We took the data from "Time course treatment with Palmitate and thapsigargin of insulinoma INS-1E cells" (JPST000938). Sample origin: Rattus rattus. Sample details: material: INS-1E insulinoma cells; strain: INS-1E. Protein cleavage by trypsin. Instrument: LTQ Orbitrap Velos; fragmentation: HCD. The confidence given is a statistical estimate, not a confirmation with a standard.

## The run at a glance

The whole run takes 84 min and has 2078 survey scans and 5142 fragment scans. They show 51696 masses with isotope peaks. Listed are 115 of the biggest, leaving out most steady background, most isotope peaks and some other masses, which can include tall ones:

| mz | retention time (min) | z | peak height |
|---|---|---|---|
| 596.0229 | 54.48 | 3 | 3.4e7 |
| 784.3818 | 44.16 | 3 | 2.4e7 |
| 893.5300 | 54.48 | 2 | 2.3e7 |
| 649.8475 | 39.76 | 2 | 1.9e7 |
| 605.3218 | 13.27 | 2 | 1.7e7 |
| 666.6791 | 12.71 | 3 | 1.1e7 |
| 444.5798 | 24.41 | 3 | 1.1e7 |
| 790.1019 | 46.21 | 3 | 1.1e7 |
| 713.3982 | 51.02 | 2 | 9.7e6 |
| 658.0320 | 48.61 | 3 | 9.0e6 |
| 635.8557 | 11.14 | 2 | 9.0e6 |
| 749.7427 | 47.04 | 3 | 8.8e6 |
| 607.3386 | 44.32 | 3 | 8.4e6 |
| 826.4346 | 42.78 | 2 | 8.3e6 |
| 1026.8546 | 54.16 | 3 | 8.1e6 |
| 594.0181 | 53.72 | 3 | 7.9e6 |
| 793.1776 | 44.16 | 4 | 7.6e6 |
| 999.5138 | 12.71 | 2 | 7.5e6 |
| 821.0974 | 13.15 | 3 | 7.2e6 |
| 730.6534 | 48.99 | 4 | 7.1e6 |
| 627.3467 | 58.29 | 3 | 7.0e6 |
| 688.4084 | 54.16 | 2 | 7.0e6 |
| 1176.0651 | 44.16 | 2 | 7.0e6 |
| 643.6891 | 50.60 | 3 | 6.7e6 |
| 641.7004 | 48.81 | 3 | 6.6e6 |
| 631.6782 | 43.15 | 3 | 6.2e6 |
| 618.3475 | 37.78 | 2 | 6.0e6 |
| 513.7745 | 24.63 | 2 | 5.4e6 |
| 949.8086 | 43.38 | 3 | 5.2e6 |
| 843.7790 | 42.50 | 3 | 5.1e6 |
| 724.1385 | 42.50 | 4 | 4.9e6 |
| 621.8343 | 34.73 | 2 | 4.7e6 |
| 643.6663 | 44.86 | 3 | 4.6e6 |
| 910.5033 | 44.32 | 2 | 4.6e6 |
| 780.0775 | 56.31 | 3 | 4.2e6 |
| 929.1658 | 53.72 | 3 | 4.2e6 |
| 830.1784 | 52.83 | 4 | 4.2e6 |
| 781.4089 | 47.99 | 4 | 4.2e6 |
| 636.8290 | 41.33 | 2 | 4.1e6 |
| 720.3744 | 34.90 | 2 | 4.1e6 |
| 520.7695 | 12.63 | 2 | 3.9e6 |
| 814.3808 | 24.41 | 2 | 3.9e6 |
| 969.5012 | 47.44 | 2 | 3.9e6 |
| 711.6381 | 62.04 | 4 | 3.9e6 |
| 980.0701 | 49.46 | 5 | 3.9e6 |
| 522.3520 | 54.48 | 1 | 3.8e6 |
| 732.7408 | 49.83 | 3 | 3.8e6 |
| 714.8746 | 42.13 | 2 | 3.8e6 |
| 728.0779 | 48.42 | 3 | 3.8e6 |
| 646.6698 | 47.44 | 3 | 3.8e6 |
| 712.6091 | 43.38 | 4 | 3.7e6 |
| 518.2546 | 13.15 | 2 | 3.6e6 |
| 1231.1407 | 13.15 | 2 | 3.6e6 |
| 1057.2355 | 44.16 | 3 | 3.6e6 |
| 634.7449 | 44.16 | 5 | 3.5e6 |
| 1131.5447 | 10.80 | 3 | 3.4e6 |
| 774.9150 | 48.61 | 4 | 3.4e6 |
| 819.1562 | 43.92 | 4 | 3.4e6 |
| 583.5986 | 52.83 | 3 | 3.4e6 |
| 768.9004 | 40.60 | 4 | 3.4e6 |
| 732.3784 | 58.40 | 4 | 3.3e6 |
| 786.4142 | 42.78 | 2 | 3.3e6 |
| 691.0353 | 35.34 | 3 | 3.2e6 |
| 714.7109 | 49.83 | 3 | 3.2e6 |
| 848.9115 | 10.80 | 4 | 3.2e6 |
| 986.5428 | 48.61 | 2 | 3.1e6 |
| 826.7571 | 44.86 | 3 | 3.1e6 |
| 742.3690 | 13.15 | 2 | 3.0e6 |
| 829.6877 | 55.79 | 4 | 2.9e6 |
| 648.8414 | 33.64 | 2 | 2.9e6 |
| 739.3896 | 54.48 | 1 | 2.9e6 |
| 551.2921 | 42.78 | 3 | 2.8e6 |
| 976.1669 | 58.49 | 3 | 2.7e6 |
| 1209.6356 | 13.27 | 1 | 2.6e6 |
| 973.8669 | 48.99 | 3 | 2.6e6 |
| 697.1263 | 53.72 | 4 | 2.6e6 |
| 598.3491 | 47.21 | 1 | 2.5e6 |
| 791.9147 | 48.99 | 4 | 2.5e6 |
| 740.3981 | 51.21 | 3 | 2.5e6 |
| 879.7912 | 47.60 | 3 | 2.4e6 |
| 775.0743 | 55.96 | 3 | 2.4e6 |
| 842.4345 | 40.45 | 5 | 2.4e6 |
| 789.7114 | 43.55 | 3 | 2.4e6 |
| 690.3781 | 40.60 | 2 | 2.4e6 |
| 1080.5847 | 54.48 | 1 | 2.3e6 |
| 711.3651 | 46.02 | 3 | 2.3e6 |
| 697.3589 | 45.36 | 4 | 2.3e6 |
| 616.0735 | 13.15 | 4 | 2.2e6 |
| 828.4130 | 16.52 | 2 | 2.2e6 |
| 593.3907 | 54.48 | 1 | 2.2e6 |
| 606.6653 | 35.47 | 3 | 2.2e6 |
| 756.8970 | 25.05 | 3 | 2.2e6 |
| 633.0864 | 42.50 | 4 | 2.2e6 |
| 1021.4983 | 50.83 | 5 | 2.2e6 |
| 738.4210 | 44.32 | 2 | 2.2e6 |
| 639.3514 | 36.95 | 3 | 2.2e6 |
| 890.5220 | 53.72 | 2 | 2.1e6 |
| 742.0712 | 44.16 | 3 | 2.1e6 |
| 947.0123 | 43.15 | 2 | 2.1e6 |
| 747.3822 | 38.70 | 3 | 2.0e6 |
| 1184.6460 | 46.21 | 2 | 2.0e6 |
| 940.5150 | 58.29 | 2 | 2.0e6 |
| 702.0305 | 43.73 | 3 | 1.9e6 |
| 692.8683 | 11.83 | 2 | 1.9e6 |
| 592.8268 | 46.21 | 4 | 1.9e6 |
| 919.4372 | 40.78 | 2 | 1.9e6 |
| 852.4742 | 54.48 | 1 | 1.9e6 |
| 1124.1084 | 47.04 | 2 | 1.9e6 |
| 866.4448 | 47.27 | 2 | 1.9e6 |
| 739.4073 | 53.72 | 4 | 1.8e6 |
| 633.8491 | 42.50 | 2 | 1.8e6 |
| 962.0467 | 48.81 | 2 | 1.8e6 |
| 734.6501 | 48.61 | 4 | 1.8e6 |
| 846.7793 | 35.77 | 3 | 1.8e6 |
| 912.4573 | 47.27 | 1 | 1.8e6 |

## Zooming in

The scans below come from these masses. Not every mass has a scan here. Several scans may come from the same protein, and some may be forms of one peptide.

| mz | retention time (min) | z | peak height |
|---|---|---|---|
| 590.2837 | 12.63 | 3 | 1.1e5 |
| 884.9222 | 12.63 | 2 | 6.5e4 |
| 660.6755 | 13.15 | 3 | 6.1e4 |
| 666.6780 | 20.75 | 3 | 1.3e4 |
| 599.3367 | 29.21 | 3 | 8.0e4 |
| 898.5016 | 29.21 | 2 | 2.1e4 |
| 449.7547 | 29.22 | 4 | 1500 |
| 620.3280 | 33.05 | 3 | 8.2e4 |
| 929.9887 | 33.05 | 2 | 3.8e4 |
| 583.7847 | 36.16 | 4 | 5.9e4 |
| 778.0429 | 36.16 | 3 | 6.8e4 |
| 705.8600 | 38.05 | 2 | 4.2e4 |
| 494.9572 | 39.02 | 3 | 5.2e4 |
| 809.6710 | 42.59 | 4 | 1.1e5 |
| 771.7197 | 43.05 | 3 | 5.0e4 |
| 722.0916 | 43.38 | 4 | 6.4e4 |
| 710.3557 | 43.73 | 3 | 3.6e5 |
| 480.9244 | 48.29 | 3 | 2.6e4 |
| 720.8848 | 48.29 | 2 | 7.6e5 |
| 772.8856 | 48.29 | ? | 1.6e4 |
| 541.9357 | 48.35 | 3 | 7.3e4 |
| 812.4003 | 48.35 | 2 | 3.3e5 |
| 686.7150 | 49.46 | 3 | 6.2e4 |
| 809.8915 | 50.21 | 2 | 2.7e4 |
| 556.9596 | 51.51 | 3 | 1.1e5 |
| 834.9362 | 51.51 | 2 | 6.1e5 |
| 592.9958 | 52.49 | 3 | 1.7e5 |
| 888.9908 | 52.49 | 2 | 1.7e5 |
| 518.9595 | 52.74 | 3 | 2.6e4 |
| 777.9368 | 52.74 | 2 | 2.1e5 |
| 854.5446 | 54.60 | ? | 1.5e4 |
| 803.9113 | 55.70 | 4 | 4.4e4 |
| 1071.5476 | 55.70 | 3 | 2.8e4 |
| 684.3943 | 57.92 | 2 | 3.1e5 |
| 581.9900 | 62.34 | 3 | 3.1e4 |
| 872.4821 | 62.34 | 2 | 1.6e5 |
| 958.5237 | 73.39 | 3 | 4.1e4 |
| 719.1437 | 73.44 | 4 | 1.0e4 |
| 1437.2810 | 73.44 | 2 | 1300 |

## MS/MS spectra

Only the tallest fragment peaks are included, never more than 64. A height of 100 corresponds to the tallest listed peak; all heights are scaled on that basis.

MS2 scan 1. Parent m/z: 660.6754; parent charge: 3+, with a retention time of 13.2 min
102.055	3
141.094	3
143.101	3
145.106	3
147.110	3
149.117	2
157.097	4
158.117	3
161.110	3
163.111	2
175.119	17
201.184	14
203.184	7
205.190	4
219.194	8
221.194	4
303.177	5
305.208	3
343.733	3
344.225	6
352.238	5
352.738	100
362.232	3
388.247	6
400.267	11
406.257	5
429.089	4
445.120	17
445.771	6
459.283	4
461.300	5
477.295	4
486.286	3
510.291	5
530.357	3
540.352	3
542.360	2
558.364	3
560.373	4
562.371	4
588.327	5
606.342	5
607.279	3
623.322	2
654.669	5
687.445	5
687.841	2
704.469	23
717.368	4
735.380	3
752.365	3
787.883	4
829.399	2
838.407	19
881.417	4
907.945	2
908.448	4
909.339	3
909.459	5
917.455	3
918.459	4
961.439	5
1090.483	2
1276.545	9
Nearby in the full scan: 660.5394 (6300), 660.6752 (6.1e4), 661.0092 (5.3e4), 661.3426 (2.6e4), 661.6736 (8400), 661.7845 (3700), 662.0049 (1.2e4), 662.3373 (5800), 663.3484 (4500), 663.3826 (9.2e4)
Likeliest peptide: (itraq8)-TAEEED(-h2o)EADPK(itraq8)R
Estimated confidence: 0.55
Alternatives: (itraq8)-TAEEE(-h2o)DEADPK(itraq8)R - 0.30; another sequence or form - 0.15
The doubt is over which residue is modified.
Identified fragments, taking the likeliest candidate:
imm(E)	102.055
y1	175.119
cleaved tag	305.208
y3-17^2	344.225
y3^2	352.738
b1	406.257
y5^2	445.771
b2-18	459.283
b2	477.295
y6^2	510.291
internal PK(itraq8)	530.357
b3-18	588.327
b3	606.342
y8^2	623.322
precursor-18^3	654.669
y3-17	687.445
y9^2	687.841
y3	704.469
b4-18	717.368
b4	735.380
y10^2	752.365
y11^2	787.883
b6	961.439
b7	1090.483
b9	1276.545

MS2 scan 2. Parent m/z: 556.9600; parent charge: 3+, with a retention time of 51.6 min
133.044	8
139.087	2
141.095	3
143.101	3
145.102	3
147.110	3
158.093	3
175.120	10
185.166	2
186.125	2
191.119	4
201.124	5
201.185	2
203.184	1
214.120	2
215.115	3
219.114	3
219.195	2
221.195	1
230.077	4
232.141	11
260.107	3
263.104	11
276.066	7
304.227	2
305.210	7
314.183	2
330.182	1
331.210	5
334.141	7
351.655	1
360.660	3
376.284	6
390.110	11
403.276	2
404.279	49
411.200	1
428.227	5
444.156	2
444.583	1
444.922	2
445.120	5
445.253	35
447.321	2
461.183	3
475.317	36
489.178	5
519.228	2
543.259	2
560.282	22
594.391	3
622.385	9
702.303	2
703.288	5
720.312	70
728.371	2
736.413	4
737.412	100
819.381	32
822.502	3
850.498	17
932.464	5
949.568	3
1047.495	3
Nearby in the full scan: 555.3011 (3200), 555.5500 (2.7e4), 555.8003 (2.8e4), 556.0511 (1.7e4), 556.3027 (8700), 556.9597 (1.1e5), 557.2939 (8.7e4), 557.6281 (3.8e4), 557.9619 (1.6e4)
Likeliest peptide: (itraq8)-VAFDIVC(cam)DNVGR
Estimated confidence: 0.99
Alternatives: nothing close
Identified fragments:
imm(C(cam))	133.044
y1-17	158.093
y1	175.120
internal NV-28	186.125
internal AF-28	191.119
internal NV	214.120
y2-17	215.115
internal AF	219.114
internal DN	230.077
y2	232.141
internal VC(cam)	260.107
internal FD	263.104
internal C(cam)D	276.066
cleaved tag	305.210
y3-17	314.183
y3	331.210
internal AFD	334.141
y6-18^2	351.655
y6^2	360.660
a1	376.284
internal C(cam)DN	390.110
b1	404.279
y4-17	428.227
y4	445.253
a2	447.321
b2	475.317
internal VC(cam)DN	489.178
y5-17	543.259
y5	560.282
a3	594.391
b3	622.385
y6-18	702.303
y6-17	703.288
y6	720.312
b4	737.412
y7	819.381
a5	822.502
b5	850.498
y8	932.464
b6	949.568
y9	1047.495

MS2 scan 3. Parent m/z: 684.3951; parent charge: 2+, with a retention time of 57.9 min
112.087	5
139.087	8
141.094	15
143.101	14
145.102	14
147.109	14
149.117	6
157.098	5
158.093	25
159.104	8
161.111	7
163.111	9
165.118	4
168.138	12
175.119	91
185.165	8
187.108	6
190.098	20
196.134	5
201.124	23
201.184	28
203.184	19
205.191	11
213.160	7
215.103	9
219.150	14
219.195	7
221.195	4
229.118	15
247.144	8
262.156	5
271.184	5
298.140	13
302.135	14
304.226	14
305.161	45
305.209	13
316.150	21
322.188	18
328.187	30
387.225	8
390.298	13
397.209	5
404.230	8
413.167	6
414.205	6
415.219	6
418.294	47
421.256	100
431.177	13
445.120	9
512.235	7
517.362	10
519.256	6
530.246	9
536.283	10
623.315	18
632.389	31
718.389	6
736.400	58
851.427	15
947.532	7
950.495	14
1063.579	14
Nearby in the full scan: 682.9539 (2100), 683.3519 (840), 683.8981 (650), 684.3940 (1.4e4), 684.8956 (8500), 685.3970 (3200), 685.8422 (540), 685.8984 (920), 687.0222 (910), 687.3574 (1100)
Likeliest peptide: (itraq8)-IVDISDVFR
Estimated confidence: 0.99
Alternatives: nothing close
Identified fragments:
imm(R-17)	112.087
y1-17	158.093
y1	175.119
internal VD-28	187.108
internal IS	201.124
internal VD	215.103
internal VF-28	219.150
internal DI	229.118
internal VF	247.144
internal DIS-18	298.140
internal SDV	302.135
y2-17	305.161
cleaved tag	305.209
internal DIS	316.150
y2	322.188
internal VDI	328.187
a1	390.298
y3-17	404.230
internal VDIS	415.219
b1	418.294
y3	421.256
internal DISD	431.177
b2	517.362
y4-17	519.256
y4	536.283
y5	623.315
b3	632.389
y6-18	718.389
y6	736.400
y7	851.427
b6	947.532
y8	950.495

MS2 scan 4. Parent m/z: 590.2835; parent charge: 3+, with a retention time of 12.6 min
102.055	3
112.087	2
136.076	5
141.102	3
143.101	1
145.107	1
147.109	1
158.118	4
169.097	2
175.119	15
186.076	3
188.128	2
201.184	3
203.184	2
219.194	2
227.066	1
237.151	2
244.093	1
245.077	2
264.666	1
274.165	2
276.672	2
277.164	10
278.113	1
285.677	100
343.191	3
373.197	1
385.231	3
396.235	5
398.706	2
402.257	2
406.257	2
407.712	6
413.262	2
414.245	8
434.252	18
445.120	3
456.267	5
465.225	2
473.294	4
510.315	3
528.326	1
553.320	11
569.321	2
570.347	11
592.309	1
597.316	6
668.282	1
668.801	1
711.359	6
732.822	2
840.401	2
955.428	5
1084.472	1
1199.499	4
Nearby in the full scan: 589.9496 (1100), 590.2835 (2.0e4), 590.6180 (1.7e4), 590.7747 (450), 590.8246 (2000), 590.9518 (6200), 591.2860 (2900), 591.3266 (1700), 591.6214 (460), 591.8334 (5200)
Likeliest peptide: (itraq8)-EYNEDEDPAARR
Estimated confidence: 0.99
Alternatives: nothing close
Identified fragments:
imm(E)	102.055
imm(R-17)	112.087
imm(Y)	136.076
internal PA-28	141.102
internal PA	169.097
y1	175.119
internal ED-18	227.066
y4^2	237.151
internal NE	244.093
internal ED	245.077
y5-17^2	277.164
internal YN	278.113
y5^2	285.677
y6^2	343.191
y3-17	385.231
internal PAAR	396.235
y7-18^2	398.706
y3	402.257
a1	406.257
y7^2	407.712
b1	434.252
y4-17	456.267
y8^2	465.225
y4	473.294
y5-17	553.320
a2	569.321
y5	570.347
b2	597.316
b3	711.359
b4	840.401
b5	955.428
b6	1084.472
b7	1199.499

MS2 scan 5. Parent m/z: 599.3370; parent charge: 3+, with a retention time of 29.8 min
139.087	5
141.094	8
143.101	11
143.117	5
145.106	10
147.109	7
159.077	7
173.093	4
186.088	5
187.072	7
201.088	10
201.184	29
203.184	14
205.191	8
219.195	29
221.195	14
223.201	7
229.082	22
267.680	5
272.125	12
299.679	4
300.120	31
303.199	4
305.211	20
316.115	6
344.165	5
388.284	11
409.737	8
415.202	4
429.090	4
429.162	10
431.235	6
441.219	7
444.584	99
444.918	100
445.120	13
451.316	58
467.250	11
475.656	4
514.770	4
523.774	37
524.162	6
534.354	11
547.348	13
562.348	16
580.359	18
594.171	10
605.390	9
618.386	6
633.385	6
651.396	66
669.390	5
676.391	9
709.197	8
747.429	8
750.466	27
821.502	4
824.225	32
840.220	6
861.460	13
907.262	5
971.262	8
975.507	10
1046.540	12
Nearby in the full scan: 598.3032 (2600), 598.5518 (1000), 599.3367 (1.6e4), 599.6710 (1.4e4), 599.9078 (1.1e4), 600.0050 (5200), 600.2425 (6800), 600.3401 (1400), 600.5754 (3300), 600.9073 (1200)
Likeliest peptide: (ac)-ADAEK(itraq8)NAVAEK(itraq8)
Estimated confidence: 0.99
Alternatives: nothing close
Identified fragments:
a2	201.088
b2	229.082
a3	272.125
b3	300.120
cleaved tag	305.211
internal DAE	316.115
b4	429.162
b5^2	431.235
y1	451.316
b7-18^2	514.770
b7^2	523.774
y2-18	562.348
y2	580.359
internal K(itraq8)NA	618.386
y3-18	633.385
y3	651.396
internal EK(itraq8)N	676.391
internal AEK(itraq8)N	747.429
y4	750.466
y5	821.502
b5	861.460
b6	975.507
b7	1046.540

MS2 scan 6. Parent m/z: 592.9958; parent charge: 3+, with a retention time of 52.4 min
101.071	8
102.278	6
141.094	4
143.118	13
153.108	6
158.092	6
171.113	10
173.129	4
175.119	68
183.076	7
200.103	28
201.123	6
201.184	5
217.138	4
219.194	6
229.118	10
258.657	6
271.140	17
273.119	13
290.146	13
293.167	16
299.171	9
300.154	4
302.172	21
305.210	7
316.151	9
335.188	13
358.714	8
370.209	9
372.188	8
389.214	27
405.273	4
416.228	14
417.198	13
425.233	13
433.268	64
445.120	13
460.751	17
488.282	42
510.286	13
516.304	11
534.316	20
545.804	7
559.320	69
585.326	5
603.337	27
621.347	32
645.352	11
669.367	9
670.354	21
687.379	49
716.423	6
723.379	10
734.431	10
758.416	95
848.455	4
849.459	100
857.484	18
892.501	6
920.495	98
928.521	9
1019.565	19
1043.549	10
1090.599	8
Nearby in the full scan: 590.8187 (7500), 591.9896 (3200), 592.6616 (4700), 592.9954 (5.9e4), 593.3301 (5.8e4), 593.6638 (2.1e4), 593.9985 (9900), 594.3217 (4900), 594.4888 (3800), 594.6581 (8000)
Likeliest peptide: (itraq8)-QTSLDAVAQAVVDR
Estimated confidence: 0.99
Alternatives: nothing close
Identified fragments:
imm(Q)	101.071
internal AV-28	143.118
y1-17	158.092
internal AV	171.113
internal SL-28	173.129
y1	175.119
internal AQ	200.103
internal SL	201.123
internal LD	229.118
internal AQA	271.140
y2-17	273.119
y2	290.146
internal VAQ	299.171
internal LDA	300.154
internal TSL	302.172
cleaved tag	305.210
internal SLD	316.151
y6-18^2	335.188
internal AVAQ	370.209
y3-17	372.188
y3	389.214
a1	405.273
internal TSLD	417.198
b1	433.268
y4	488.282
b2-18	516.304
b2	534.316
y5	559.320
b3-18	603.337
b3	621.347
y6-18	669.367
y6-17	670.354
y6	687.379
b4-18	716.423
b4	734.431
y7	758.416
b5	849.459
y8	857.484
a6	892.501
b6	920.495
y9	928.521
b7	1019.565
y10	1043.549
b8	1090.599

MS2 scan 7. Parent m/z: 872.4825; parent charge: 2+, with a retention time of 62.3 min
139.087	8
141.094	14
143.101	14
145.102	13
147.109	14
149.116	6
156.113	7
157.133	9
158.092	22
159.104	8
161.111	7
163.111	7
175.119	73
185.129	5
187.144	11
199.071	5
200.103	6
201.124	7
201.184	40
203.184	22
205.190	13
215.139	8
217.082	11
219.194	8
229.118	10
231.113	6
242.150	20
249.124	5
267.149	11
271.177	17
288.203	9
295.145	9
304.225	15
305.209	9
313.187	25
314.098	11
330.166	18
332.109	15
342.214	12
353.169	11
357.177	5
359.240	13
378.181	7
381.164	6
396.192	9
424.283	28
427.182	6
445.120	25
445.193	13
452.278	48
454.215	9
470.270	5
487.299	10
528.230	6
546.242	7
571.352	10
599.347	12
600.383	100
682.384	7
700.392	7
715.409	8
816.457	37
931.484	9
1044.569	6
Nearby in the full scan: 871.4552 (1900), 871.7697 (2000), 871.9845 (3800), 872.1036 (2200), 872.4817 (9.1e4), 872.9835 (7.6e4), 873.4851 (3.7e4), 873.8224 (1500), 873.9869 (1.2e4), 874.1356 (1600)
Likeliest peptide: (itraq8)-FFTLDTDLQALR
Estimated confidence: 0.99
Alternatives: nothing close
Identified fragments:
internal AL-28	157.133
y1-17	158.092
y1	175.119
internal AL	185.129
internal TL-28	187.144
internal DT-18	199.071
internal QA	200.103
internal LD-28	201.124
internal TL	215.139
internal DT	217.082
internal LD	229.118
internal FT-18	231.113
internal LQ	242.150
internal FT	249.124
y2-17	271.177
y2	288.203
cleaved tag	305.209
internal LQA	313.187
internal DTD-18	314.098
internal TLD	330.166
internal DTD	332.109
y3-17	342.214
internal DLQ	357.177
y3	359.240
a1	424.283
internal LDTD	445.193
b1	452.278
y4-17	470.270
y4	487.299
a2	571.352
b2	599.347
y5	600.383
b3-18	682.384
b3	700.392
y6	715.409
y7	816.457
y8	931.484
y9	1044.569

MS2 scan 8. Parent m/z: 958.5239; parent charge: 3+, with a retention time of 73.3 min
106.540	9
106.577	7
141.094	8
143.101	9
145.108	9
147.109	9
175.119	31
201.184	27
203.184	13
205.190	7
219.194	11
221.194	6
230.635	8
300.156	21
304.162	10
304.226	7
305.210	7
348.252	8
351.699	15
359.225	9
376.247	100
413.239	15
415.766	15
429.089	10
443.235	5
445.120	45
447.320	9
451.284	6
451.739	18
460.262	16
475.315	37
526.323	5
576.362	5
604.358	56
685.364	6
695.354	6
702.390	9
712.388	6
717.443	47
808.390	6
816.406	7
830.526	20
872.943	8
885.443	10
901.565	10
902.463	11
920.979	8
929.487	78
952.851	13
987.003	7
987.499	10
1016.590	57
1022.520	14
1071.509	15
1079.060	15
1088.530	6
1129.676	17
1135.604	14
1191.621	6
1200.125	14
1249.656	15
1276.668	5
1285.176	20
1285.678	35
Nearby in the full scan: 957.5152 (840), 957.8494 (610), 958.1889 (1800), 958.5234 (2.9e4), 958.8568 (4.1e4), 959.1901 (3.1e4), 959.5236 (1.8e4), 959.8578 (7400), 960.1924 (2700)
Likeliest peptide: (itraq8)-AVEILADIIQNSTLGEAEIERER
Estimated confidence: 0.99
Alternatives: nothing close
Identified fragments:
y1	175.119
y3^2	230.635
internal LAD	300.156
y2	304.162
cleaved tag	305.210
a1	348.252
y5^2	351.699
b1	376.247
internal ILAD	413.239
y3-17	443.235
a2	447.320
y7^2	451.739
y3	460.262
b2	475.315
a3	576.362
b3	604.358
y5-17	685.364
y12^2	695.354
y5	702.390
b4	717.443
y14^2	816.406
b5	830.526
y15^2	872.943
y7-17	885.443
b6	901.565
y7	902.463
y16-17^2	920.979
y16^2	929.487
precursor-17^3	952.851
y17^2	987.003
y17^2 13C	987.499
b7	1016.590
y18^2	1022.520
y9-17	1071.509
y19^2	1079.060
y9	1088.530
b8	1129.676
y20^2	1135.604
y21-17^2	1191.621
y21^2	1200.125
y22^2	1249.656

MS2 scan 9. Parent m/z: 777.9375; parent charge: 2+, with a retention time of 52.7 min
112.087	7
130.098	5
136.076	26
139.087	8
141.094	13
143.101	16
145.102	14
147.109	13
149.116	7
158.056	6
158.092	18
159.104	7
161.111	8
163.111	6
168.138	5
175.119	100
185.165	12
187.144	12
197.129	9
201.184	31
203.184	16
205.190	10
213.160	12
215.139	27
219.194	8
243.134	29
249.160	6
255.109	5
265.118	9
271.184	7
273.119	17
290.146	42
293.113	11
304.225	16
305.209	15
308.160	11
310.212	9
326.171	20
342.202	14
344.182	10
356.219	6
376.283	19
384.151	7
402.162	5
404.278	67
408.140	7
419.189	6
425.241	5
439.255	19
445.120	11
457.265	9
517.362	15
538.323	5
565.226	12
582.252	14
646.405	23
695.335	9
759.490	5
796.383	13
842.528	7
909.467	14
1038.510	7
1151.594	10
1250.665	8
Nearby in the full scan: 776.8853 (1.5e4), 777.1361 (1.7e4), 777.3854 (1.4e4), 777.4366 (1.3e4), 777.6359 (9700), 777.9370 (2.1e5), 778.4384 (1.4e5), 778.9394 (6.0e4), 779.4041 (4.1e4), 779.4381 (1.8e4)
Likeliest peptide: (itraq8)-VIEITIYEDR
Estimated confidence: 0.99
Alternatives: nothing close
Identified fragments:
imm(R-17)	112.087
imm(Y)	136.076
y1-17	158.092
y1	175.119
internal IT-28	187.144
internal IT-18	197.129
internal IT	215.139
internal IE	243.134
internal YE-28	265.118
y2-17	273.119
y2	290.146
internal YE	293.113
cleaved tag	305.209
internal EIT-18	326.171
internal EIT	344.182
internal IEI	356.219
a1	376.283
y3-17	402.162
b1	404.278
internal YED	408.140
y3	419.189
internal IEIT	457.265
b2	517.362
y4-17	565.226
y4	582.252
b3	646.405
y5	695.335
b4	759.490
y6	796.383
b5-18	842.528
y7	909.467
y8	1038.510
y9	1151.594

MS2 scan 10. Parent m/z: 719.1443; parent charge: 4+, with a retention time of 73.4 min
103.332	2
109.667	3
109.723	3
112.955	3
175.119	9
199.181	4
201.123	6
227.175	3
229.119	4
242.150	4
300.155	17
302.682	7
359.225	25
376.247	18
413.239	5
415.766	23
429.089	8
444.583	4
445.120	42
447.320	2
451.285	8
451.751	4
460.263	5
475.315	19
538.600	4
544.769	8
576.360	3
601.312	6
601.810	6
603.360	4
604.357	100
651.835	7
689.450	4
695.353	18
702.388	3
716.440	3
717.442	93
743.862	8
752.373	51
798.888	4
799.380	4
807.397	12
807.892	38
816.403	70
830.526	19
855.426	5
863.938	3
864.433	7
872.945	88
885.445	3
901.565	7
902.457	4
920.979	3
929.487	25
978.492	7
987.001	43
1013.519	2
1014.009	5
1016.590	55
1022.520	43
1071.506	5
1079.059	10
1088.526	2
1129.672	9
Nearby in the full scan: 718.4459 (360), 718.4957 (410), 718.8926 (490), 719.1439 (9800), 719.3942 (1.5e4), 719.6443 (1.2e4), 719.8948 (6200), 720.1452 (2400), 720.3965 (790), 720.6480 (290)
Same neutral mass as scan 8, in a different charge state and at about the same time. Recurring here: scan 8's y9, y12^2, y14^2, y15^2, y16^2, y17^2, y18^2 and y19^2.
Likeliest peptide: (itraq8)-AVEILADIIQNSTLGEAEIERER
Estimated confidence: 0.99
Alternatives: nothing close
Identified fragments:
y1	175.119
internal IL-28	199.181
internal VE-28	201.123
internal IL	227.175
internal VE	229.119
internal IQ	242.150
internal LAD	300.155
b1	376.247
internal ILAD	413.239
a2	447.320
y3	460.263
b2	475.315
y9^2	544.769
a3	576.360
y10^2	601.312
y10^2 13C	601.810
b3	604.357
y11^2	651.835
a4	689.450
y12^2	695.353
y5	702.388
b4	717.442
y13-17^2	743.862
y13^2	752.373
y14-18^2	807.397
y14-17^2	807.892
y14^2	816.403
b5	830.526
y15-18^2	863.938
y15-17^2	864.433
y15^2	872.945
y7-17	885.445
b6	901.565
y7	902.457
y16-17^2	920.979
y16^2	929.487
y17-17^2	978.492
y17^2	987.001
y18-17^2	1014.009
b7	1016.590
y18^2	1022.520
y9-17	1071.506
y19^2	1079.059
y9	1088.526
b8	1129.672

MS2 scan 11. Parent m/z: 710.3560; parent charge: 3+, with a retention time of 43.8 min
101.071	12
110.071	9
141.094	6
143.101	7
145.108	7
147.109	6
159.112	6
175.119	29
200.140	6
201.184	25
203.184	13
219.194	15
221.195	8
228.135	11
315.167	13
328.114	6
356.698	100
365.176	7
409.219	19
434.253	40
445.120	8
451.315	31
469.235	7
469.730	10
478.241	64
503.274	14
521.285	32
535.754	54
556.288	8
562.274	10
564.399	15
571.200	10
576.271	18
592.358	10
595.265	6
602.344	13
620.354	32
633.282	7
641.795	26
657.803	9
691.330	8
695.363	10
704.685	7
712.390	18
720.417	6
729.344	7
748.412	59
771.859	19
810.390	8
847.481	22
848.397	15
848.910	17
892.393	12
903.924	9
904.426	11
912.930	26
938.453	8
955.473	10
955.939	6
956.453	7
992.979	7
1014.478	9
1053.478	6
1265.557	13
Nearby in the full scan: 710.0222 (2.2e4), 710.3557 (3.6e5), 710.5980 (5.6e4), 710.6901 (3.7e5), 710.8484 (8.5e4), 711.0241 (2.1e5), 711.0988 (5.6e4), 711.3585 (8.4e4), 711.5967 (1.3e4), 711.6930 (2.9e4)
Likeliest peptide: (itraq8)-ESVQVPDDQDFRSFR
Estimated confidence: 0.99
Alternatives: nothing close
Identified fragments:
imm(Q)	101.071
y1	175.119
internal VQ-28	200.140
internal VQ	228.135
internal SVQ	315.167
internal PDD	328.114
y5^2	356.698
y3	409.219
b1	434.253
y7-18^2	469.235
y7-17^2	469.730
y7^2	478.241
b2-18	503.274
b2	521.285
y8^2	535.754
internal PDDQD	571.200
a3	592.358
b3-18	602.344
b3	620.354
y10-17^2	633.282
y10^2	641.795
y11^2	691.330
y5-17	695.363
precursor-17^3	704.685
y5	712.390
a4	720.417
b4	748.412
y6-17	810.390
b5	847.481
y14^2	848.397
y14^2 13C	848.910
y7-17	938.453
y7	955.473
y8-17	1053.478
y10-17	1265.557

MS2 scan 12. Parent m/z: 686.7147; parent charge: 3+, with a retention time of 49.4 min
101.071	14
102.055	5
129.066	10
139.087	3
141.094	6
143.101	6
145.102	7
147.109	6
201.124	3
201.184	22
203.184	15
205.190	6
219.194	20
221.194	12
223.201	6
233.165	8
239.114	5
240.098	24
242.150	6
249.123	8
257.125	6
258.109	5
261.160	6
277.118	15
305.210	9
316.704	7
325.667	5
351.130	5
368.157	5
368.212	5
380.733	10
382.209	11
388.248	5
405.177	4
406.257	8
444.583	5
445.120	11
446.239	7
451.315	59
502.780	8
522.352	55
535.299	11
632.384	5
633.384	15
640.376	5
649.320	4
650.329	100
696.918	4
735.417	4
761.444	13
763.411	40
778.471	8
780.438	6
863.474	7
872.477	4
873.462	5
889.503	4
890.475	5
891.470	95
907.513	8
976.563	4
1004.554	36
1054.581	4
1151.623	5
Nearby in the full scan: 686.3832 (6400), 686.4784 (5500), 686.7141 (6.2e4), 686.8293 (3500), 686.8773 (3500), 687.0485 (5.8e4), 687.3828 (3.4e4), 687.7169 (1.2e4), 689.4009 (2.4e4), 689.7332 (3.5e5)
Likeliest peptide: (itraq8)-TEDIQLFEQQAK(itraq8)
Estimated confidence: 0.99
Alternatives: nothing close
Identified fragments:
imm(Q)	101.071
imm(E)	102.055
internal LF-28	233.165
internal EQ-18	240.098
internal IQ	242.150
internal FE-28	249.123
internal QQ	257.125
internal EQ	258.109
internal LF	261.160
internal FE	277.118
cleaved tag	305.210
internal FEQ	405.177
b1	406.257
y1	451.315
y2	522.352
b2	535.299
y3-17	633.384
b3	650.329
a4	735.417
y4-17	761.444
b4	763.411
y4	778.471
a5	863.474
b5-18	873.462
y5-18	889.503
b5	891.470
y5	907.513
a6	976.563
b6	1004.554
y6	1054.581
b7	1151.623

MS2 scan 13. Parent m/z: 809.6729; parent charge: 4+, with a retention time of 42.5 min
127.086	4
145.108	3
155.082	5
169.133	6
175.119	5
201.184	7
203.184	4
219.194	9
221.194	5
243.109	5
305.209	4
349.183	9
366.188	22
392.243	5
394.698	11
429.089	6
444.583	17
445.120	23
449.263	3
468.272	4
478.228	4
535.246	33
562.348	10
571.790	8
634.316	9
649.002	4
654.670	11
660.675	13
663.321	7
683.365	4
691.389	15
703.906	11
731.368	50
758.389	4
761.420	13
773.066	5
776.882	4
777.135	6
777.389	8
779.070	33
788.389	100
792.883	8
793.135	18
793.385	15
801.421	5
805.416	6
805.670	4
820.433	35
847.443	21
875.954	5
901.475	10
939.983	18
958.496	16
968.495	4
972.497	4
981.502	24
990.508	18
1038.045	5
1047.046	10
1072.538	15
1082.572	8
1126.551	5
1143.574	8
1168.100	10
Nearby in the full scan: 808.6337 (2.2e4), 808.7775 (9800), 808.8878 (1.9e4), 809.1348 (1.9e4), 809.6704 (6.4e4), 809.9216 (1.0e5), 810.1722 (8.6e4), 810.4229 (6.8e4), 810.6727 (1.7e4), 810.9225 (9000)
Likeliest peptide: (itraq8)-SGLEEPGK(itraq8)DGDGQTLANGLGPVGESSR
Estimated confidence: 0.99
Alternatives: nothing close
Identified fragments:
internal PG-28	127.086
internal PG	155.082
y1	175.119
internal ANG	243.109
cleaved tag	305.209
y3	349.183
y7^2	366.188
b1	392.243
y8^2	394.698
b2	449.263
y4	478.228
y5	535.246
b3	562.348
y6	634.316
b4	691.389
b8^2	703.906
y7	731.368
b9^2	761.420
y8	788.389
precursor-17^4	805.416
precursor-17^4 13C	805.670
b5	820.433
b11^2	847.443
b12^2	875.954
y9	901.475
b13^2	939.983
y10	958.496
b14-18^2	981.502
b14^2	990.508
b15-18^2	1038.045
b15^2	1047.046
y11	1072.538
b16^2	1082.572
y12-17	1126.551
y12	1143.574
b18^2	1168.100

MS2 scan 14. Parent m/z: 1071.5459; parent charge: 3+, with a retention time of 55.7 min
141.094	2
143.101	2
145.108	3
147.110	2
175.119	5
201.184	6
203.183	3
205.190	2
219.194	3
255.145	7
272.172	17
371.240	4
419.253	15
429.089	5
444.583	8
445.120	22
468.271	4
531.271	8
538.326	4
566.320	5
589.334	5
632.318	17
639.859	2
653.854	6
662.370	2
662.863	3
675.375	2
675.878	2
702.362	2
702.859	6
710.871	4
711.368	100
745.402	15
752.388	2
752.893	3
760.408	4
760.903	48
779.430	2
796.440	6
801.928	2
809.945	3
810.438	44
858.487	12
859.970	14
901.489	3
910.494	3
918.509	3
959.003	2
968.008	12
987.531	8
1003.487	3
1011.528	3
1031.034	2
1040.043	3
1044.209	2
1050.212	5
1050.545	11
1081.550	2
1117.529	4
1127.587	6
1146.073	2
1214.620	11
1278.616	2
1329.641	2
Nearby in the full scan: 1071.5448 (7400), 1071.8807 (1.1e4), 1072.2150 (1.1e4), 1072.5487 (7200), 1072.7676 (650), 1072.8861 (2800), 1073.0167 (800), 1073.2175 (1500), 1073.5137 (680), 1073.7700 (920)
Likeliest peptide: (itraq8)-NFGGVRIEEDVVVTDSGM(ox)ELLTC(cam)VPR
Estimated confidence: 0.99
Alternatives: nothing close
Identified fragments:
y1	175.119
y2-17	255.145
y2	272.172
y3	371.240
b1	419.253
b6^2	468.271
y4	531.271
a2	538.326
b2	566.320
b8^2	589.334
y5	632.318
b9^2	653.854
b10-18^2	702.362
b10-17^2	702.859
b10^2	711.368
y6	745.402
b11-17^2	752.388
b11-17^2 13C	752.893
b11^2	760.903
b5	779.430
b12-17^2	801.928
b12^2	810.438
y7	858.487
b13^2	859.970
b14-18^2	901.489
b14^2	910.494
b6-17	918.509
b15-18^2	959.003
b15^2	968.008
y8	987.531
b16^2	1011.528
b17-18^2	1031.034
b17^2	1040.043
precursor-64^3	1050.212
precursor-64^3 13C	1050.545
y9-17	1117.529
y10-64	1127.587
y11-64	1214.620
y11	1278.616
y12-64	1329.641

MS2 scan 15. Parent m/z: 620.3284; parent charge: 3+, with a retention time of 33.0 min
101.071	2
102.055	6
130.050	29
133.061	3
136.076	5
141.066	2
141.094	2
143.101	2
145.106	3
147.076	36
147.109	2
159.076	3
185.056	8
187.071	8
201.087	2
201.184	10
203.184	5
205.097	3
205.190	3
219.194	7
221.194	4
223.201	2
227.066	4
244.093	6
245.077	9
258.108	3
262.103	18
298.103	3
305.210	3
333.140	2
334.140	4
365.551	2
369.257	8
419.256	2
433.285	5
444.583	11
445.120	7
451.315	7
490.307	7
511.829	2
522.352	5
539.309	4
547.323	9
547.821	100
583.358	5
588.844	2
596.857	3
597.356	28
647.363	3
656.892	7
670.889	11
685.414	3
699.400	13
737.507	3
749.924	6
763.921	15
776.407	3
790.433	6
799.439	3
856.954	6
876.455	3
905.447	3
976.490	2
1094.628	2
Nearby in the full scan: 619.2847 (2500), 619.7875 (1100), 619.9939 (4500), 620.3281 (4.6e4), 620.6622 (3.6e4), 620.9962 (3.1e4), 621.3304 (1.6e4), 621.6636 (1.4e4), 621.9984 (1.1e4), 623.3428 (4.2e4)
Likeliest peptide: (itraq8)-K(itraq8)QNDVFGEADQ
Estimated confidence: 0.99
Alternatives: nothing close
Identified fragments:
imm(Q)	101.071
imm(E)	102.055
y1-17	130.050
y1	147.076
internal GE-28	159.076
internal GE	187.071
internal EA	201.087
internal FG	205.097
y2-18	244.093
y2-17	245.077
internal GEA	258.108
y2	262.103
cleaved tag	305.210
y3	333.140
internal FGE	334.140
b1^2	369.257
b2^2	433.285
b3^2	490.307
b4-17^2	539.309
b4^2	547.821
b5-17^2	588.844
b5^2	597.356
b6^2	670.889
b7^2	699.400
b1	737.507
b8^2	763.921
b9-18^2	790.433
b9^2	799.439
b10^2	856.954
b4	1094.628

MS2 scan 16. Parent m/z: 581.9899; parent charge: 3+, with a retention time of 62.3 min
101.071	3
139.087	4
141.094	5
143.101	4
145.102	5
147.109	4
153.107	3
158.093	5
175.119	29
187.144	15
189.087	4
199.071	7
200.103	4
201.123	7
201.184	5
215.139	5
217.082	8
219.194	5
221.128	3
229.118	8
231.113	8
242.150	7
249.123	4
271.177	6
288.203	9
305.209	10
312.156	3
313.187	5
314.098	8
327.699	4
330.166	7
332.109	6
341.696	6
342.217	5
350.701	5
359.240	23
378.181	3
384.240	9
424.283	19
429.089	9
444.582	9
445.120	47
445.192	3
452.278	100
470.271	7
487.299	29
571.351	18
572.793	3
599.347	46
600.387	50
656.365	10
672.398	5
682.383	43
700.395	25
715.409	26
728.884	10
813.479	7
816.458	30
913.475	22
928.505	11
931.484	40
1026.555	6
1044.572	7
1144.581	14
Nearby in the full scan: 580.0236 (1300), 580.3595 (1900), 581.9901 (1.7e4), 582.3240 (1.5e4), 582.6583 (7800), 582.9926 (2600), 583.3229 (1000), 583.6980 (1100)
The same neutral mass as scan 7, in a different charge state and at about the same time. The peaks in common include that scan's y2, y3, y4, y5, y6, y7, y8 and y9.
Likeliest peptide: (itraq8)-FFTLDTDLQALR
Estimated confidence: 0.99
Alternatives: nothing close
Identified fragments:
imm(Q)	101.071
y1-17	158.093
y1	175.119
internal TL-28	187.144
internal DT-28	189.087
internal DT-18	199.071
internal QA	200.103
internal LD-28	201.123
internal TL	215.139
internal DT	217.082
internal FT-28	221.128
internal LD	229.118
internal FT-18	231.113
internal LQ	242.150
internal FT	249.123
y2-17	271.177
y2	288.203
cleaved tag	305.209
internal TLD-18	312.156
internal LQA	313.187
internal DTD-18	314.098
internal TLD	330.166
internal DTD	332.109
y3-17	342.217
y3	359.240
a1	424.283
internal LDTD	445.192
b1	452.278
y4-17	470.271
y4	487.299
a2	571.351
b2	599.347
y5	600.387
a3	672.398
b3-18	682.383
b3	700.395
y6	715.409
b4	813.479
y7	816.458
y8-18	913.475
b5	928.505
y8	931.484
y9-18	1026.555
y9	1044.572
b7	1144.581

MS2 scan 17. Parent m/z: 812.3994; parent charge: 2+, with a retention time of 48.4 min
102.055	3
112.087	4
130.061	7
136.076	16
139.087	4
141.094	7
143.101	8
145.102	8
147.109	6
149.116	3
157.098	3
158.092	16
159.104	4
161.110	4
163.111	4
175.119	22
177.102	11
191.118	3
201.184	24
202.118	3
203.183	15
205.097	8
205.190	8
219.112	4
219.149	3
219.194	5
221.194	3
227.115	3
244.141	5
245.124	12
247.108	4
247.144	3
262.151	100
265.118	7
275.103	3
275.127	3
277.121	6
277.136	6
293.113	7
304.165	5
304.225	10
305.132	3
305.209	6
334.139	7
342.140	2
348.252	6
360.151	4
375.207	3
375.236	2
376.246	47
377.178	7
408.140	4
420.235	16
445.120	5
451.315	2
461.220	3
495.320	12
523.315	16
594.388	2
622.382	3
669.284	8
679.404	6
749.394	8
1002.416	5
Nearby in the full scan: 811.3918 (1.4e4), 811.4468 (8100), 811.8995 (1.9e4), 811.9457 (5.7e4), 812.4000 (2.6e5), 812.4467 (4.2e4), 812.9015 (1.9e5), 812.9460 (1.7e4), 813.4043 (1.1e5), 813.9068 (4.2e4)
Likeliest peptide: (itraq8)-AFVGFEYEDSR
Estimated confidence: 0.99
Alternatives: nothing close
Identified fragments:
imm(E)	102.055
imm(R-17)	112.087
imm(Y)	136.076
internal VG	157.098
y1-17	158.092
y1	175.119
internal GF-28	177.102
internal GF	205.097
internal FV-28	219.149
y2-18	244.141
y2-17	245.124
internal FV	247.144
y2	262.151
internal EY-28	265.118
internal EY-18	275.103
internal FE	277.121
internal EY	293.113
internal FVG	304.165
cleaved tag	305.209
internal GFE	334.139
a1	348.252
y3-17	360.151
b1	376.246
y3	377.178
internal YED	408.140
a2	495.320
b2	523.315
a3	594.388
b3	622.382
y5	669.284
b4	679.404
y8	1002.416

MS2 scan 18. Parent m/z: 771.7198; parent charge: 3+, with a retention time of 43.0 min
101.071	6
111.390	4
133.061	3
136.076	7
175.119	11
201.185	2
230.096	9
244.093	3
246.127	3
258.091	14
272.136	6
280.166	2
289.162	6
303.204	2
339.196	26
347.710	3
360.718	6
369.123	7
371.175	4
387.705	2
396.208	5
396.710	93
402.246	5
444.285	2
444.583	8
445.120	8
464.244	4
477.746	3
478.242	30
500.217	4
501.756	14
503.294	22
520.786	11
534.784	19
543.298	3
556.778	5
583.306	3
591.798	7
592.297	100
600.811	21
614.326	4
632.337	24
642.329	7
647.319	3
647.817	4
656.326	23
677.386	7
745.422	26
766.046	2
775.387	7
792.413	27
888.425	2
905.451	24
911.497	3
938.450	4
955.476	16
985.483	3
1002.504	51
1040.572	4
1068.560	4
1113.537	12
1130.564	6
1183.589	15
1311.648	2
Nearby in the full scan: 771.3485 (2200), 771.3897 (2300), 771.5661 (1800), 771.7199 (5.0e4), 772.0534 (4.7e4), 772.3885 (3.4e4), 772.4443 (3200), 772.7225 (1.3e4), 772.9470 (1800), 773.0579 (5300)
Likeliest peptide: (itraq8)-RTDDYLDQPC(cam)LETINR
Estimated confidence: 0.99
Alternatives: nothing close
Identified fragments:
imm(Q)	101.071
imm(Y)	136.076
y1	175.119
internal PC(cam)-28	230.096
internal DQ	244.093
internal PC(cam)	258.091
y2-17	272.136
y2	289.162
b3^2	339.196
internal PC(cam)L	371.175
b4-18^2	387.705
b4^2	396.710
y3	402.246
b5^2	478.242
internal PC(cam)LE	500.217
y8^2	501.756
y4	503.294
b6^2	534.784
y9-18^2	556.778
b7^2	592.297
y5-18	614.326
y5	632.337
b8-18^2	647.319
b8-17^2	647.817
b8^2	656.326
b3	677.386
y6	745.422
precursor-17^3	766.046
b4-17	775.387
b4	792.413
y7-17	888.425
y7	905.451
b5-17	938.450
b5	955.476
y8-17	985.483
y8	1002.504
a6	1040.572
b6	1068.560
y9-17	1113.537
y9	1130.564
b7	1183.589
b8	1311.648

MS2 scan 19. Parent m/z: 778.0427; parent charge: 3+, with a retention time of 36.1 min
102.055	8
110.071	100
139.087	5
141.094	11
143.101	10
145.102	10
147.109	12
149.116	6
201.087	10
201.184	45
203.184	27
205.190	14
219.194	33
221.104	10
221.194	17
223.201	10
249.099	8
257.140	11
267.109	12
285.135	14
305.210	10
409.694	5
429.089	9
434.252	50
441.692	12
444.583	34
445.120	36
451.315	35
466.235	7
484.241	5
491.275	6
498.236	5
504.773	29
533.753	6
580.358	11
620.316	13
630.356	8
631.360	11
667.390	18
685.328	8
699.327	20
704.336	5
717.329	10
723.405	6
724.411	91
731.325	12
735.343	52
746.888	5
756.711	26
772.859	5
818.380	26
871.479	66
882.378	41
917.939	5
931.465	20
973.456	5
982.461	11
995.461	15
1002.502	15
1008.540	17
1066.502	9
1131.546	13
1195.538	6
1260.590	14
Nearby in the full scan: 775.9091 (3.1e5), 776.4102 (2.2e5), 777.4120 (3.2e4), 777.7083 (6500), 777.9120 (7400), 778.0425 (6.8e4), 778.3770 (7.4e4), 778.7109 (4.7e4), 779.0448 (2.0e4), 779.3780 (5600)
Likeliest peptide: (itraq8)-EGEDM(ox)IAEEHFGSEK(itraq8)
Estimated confidence: 0.99
Alternatives: nothing close
Identified fragments:
imm(E)	102.055
imm(H)	110.071
internal AE	201.087
internal EH-18	249.099
internal HF-28	257.140
internal EH	267.109
internal HF	285.135
cleaved tag	305.210
b1	434.252
y1	451.315
b2	491.275
y6^2	504.773
y2	580.358
b3	620.316
y3	667.390
b4-18	717.329
y4	724.411
b10^2	731.325
b4	735.343
precursor-64^3	756.711
b5-64	818.380
y5	871.479
b5	882.378
b6-64	931.465
b6	995.461
b7-64	1002.502
y6	1008.540
b7	1066.502
b8-64	1131.546
b8	1195.538
b9-64	1260.590

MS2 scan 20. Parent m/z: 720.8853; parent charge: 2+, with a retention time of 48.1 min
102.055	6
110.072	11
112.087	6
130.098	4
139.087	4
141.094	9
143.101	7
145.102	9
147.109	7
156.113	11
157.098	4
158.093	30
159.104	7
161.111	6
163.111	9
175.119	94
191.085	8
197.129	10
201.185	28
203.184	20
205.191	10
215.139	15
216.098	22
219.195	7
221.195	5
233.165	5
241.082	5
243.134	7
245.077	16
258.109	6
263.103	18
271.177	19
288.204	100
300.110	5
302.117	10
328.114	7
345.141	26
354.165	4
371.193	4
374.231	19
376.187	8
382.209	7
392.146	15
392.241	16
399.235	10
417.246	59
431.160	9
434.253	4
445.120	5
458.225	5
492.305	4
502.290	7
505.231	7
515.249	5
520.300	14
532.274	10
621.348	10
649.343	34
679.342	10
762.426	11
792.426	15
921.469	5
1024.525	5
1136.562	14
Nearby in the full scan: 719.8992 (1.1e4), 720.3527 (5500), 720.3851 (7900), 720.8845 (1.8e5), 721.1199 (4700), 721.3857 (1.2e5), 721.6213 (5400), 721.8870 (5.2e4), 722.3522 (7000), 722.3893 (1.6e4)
Likeliest peptide: (itraq8)-SQELFDEIR
Estimated confidence: 0.99
Alternatives: nothing close
Identified fragments:
imm(E)	102.055
imm(R-17)	112.087
y1-17	158.093
y1	175.119
internal EL-28	215.139
internal EL	243.134
internal DE	245.077
internal QE	258.109
internal FD	263.103
y2-17	271.177
y2	288.204
internal QEL	371.193
internal LFD	376.187
internal FDE	392.146
b1	392.241
y3-18	399.235
y3	417.246
a2	492.305
b2-18	502.290
internal ELFD	505.231
y4-17	515.249
b2	520.300
y4	532.274
a3	621.348
b3	649.343
y5	679.342
b4	762.426
y6	792.426
y7	921.469
b6	1024.525

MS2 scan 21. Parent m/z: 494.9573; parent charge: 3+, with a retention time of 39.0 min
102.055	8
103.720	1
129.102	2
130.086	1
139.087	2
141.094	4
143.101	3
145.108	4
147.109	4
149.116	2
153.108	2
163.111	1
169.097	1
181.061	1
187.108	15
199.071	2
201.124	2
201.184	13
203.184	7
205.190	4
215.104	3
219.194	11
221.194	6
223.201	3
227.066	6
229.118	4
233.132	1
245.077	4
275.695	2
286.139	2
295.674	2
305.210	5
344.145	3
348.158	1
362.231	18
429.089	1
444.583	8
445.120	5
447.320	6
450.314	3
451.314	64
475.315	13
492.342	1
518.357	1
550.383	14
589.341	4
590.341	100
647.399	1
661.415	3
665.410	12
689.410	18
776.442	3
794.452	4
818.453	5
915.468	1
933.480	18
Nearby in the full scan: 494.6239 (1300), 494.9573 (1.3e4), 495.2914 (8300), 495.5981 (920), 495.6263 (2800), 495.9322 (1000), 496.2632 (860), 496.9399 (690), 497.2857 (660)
Likeliest peptide: (itraq8)-GLDVEDVK(itraq8)
Estimated confidence: 0.99
Alternatives: nothing close
Identified fragments:
imm(E)	102.055
internal DV-28	187.108
internal LD-28	201.124
internal DV	215.104
internal ED-18	227.066
internal LD	229.118
internal ED	245.077
y2^2	275.695
cleaved tag	305.210
internal DVE	344.145
b1	362.231
a2	447.320
y1	451.314
b2	475.315
y2	550.383
b3	590.341
y3-18	647.399
a4	661.415
y3	665.410
b4	689.410
y4-18	776.442
y4	794.452
b5	818.453
b6-18	915.468
b6	933.480

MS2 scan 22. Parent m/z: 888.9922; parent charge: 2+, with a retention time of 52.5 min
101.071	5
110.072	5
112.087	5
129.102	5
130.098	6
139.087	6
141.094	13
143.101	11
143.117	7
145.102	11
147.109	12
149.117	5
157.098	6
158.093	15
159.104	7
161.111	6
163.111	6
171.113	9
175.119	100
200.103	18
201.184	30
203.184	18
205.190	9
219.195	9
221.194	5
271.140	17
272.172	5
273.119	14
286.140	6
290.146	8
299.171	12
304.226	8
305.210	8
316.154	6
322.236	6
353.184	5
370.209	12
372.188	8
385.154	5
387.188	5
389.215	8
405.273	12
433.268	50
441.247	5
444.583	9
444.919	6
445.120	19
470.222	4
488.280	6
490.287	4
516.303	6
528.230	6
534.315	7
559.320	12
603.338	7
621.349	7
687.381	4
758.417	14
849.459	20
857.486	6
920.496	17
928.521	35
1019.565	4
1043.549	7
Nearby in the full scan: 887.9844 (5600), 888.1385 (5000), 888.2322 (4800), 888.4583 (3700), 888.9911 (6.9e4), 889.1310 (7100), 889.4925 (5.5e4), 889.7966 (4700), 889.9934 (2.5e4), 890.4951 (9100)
Same neutral mass as scan 6, in a different charge state and at about the same time. Shared peaks include that scan's y3, y4, y5, y6, y7, y8, y9 and y10.
Likeliest peptide: (itraq8)-QTSLDAVAQAVVDR
Estimated confidence: 0.99
Alternatives: nothing close
Identified fragments:
imm(Q)	101.071
imm(R-17)	112.087
internal AV-28	143.117
y1-17	158.093
internal AV	171.113
y1	175.119
internal AQ	200.103
internal AQA	271.140
y2-17	273.119
internal DAV	286.140
y2	290.146
internal VAQ	299.171
cleaved tag	305.210
internal SLD	316.154
internal AVAQ	370.209
y3-17	372.188
internal SLDA	387.188
y3	389.215
a1	405.273
b1	433.268
y4	488.280
b2-18	516.303
b2	534.315
y5	559.320
b3-18	603.338
b3	621.349
y6	687.381
y7	758.417
b5	849.459
y8	857.486
b6	920.496
y9	928.521
b7	1019.565
y10	1043.549

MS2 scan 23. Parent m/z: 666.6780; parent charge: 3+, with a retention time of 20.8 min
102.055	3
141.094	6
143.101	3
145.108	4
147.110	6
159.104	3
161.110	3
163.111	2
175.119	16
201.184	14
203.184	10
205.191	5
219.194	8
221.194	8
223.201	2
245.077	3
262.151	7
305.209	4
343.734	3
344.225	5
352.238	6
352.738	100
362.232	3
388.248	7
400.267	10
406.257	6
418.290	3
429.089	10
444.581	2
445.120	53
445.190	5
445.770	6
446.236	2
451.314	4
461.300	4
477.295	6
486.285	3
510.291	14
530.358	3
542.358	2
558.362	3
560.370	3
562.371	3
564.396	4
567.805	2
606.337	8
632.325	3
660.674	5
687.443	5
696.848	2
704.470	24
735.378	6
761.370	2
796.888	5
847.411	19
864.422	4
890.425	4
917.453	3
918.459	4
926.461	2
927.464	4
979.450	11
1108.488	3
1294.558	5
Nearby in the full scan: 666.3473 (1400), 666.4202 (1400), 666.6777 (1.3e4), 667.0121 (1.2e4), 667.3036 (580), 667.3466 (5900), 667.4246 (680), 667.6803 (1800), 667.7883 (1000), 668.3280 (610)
Likeliest peptide: (itraq8)-TAEEEDEADPK(itraq8)R
Estimated confidence: 0.99
Alternatives: nothing close
Identified fragments:
imm(E)	102.055
y1	175.119
internal ED	245.077
cleaved tag	305.209
y3-17^2	344.225
y3^2	352.738
b1	406.257
y5^2	445.770
b2	477.295
y6^2	510.291
internal PK(itraq8)	530.358
y7^2	567.805
b3	606.337
y8^2	632.325
precursor-18^3	660.674
y3-17	687.443
y9^2	696.848
y3	704.470
b4	735.378
y10^2	761.370
y11^2	796.888
b5	864.422
b6	979.450
b7	1108.488
b9	1294.558

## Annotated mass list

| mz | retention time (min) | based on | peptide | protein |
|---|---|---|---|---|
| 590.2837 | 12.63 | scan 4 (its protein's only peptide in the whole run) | (itraq8)-EYNEDEDPAARR | Ik (rests on one peptide) |
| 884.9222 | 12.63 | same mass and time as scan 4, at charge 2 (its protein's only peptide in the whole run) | (itraq8)-EYNEDEDPAARR | Ik (rests on one peptide) |
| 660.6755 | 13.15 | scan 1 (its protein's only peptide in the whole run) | (itraq8)-TAEEED(-h2o)EADPK(itraq8)R (site uncertain) | Ptms (rests on one peptide) |
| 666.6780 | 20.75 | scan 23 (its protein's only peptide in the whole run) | (itraq8)-TAEEEDEADPK(itraq8)R | Ptms (rests on one peptide) |
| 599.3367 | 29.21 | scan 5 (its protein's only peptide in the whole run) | (ac)-ADAEK(itraq8)NAVAEK(itraq8) | Zwint (rests on one peptide) |
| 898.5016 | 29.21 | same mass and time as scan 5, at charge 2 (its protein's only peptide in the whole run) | (ac)-ADAEK(itraq8)NAVAEK(itraq8) | Zwint (rests on one peptide) |
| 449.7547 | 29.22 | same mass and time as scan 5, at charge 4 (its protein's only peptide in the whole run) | (ac)-ADAEK(itraq8)NAVAEK(itraq8) | Zwint (rests on one peptide) |
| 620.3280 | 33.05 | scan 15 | (itraq8)-K(itraq8)QNDVFGEADQ | Gdi1 |
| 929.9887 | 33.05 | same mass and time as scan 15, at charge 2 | (itraq8)-K(itraq8)QNDVFGEADQ | Gdi1 |
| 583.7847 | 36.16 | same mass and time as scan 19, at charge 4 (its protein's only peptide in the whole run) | (itraq8)-EGEDM(ox)IAEEHFGSEK(itraq8) | Sptbn1 (rests on one peptide) |
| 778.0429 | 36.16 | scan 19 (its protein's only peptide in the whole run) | (itraq8)-EGEDM(ox)IAEEHFGSEK(itraq8) | Sptbn1 (rests on one peptide) |
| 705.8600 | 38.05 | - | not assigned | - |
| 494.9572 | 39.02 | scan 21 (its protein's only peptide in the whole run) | (itraq8)-GLDVEDVK(itraq8) | Ddx5 (rests on one peptide) |
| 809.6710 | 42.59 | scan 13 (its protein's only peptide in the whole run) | (itraq8)-SGLEEPGK(itraq8)DGDGQTLANGLGPVGESSR | Ppfia3 (rests on one peptide) |
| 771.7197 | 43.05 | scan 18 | (itraq8)-RTDDYLDQPC(cam)LETINR | Gdi1 |
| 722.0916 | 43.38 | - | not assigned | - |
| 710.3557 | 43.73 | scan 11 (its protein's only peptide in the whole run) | (itraq8)-ESVQVPDDQDFRSFR | Stard10 (rests on one peptide) |
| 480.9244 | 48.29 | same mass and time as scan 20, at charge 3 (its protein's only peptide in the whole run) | (itraq8)-SQELFDEIR | Nr3c1 (rests on one peptide) |
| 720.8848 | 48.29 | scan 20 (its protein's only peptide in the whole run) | (itraq8)-SQELFDEIR | Nr3c1 (rests on one peptide) |
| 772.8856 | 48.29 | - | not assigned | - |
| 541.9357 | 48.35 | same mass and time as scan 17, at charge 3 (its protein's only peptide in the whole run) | (itraq8)-AFVGFEYEDSR | Smg8 (rests on one peptide) |
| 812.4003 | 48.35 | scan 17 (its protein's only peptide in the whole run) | (itraq8)-AFVGFEYEDSR | Smg8 (rests on one peptide) |
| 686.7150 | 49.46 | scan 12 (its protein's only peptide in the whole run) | (itraq8)-TEDIQLFEQQAK(itraq8) | Uncharacterized protein C3orf38 homolog (Q66H33) (rests on one peptide) |
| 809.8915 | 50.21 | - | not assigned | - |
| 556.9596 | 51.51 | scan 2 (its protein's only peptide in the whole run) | (itraq8)-VAFDIVC(cam)DNVGR | Fadd (rests on one peptide) |
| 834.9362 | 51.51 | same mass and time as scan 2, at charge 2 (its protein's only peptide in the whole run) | (itraq8)-VAFDIVC(cam)DNVGR | Fadd (rests on one peptide) |
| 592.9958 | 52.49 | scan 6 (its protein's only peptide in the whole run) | (itraq8)-QTSLDAVAQAVVDR | Tab1 (rests on one peptide) |
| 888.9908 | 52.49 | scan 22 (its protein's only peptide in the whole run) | (itraq8)-QTSLDAVAQAVVDR | Tab1 (rests on one peptide) |
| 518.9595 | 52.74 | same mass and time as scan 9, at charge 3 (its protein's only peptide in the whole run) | (itraq8)-VIEITIYEDR | Golga7 (rests on one peptide) |
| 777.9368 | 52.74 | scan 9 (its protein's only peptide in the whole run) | (itraq8)-VIEITIYEDR | Golga7 (rests on one peptide) |
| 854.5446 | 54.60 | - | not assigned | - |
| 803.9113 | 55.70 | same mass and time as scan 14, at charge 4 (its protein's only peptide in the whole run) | (itraq8)-NFGGVRIEEDVVVTDSGM(ox)ELLTC(cam)VPR | Pepd (rests on one peptide) |
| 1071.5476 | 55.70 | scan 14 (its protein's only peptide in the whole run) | (itraq8)-NFGGVRIEEDVVVTDSGM(ox)ELLTC(cam)VPR | Pepd (rests on one peptide) |
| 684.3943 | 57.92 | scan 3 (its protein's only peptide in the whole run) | (itraq8)-IVDISDVFR | Dars2 (rests on one peptide) |
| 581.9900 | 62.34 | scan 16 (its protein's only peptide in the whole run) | (itraq8)-FFTLDTDLQALR | Plcl1 (rests on one peptide) |
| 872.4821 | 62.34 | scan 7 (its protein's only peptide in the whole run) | (itraq8)-FFTLDTDLQALR | Plcl1 (rests on one peptide) |
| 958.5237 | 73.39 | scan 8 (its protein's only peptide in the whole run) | (itraq8)-AVEILADIIQNSTLGEAEIERER | Pmpcb (rests on one peptide) |
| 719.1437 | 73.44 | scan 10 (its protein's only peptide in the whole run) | (itraq8)-AVEILADIIQNSTLGEAEIERER | Pmpcb (rests on one peptide) |
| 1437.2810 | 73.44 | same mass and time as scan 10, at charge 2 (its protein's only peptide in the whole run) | (itraq8)-AVEILADIIQNSTLGEAEIERER | Pmpcb (rests on one peptide) |

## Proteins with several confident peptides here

- Scans 15 and 18: 2 peptides of Rab GDP dissociation inhibitor alpha (Gdi1, P50398, Rattus norvegicus). These scans cover residues 193-208 and 437-447 of its 447 residues.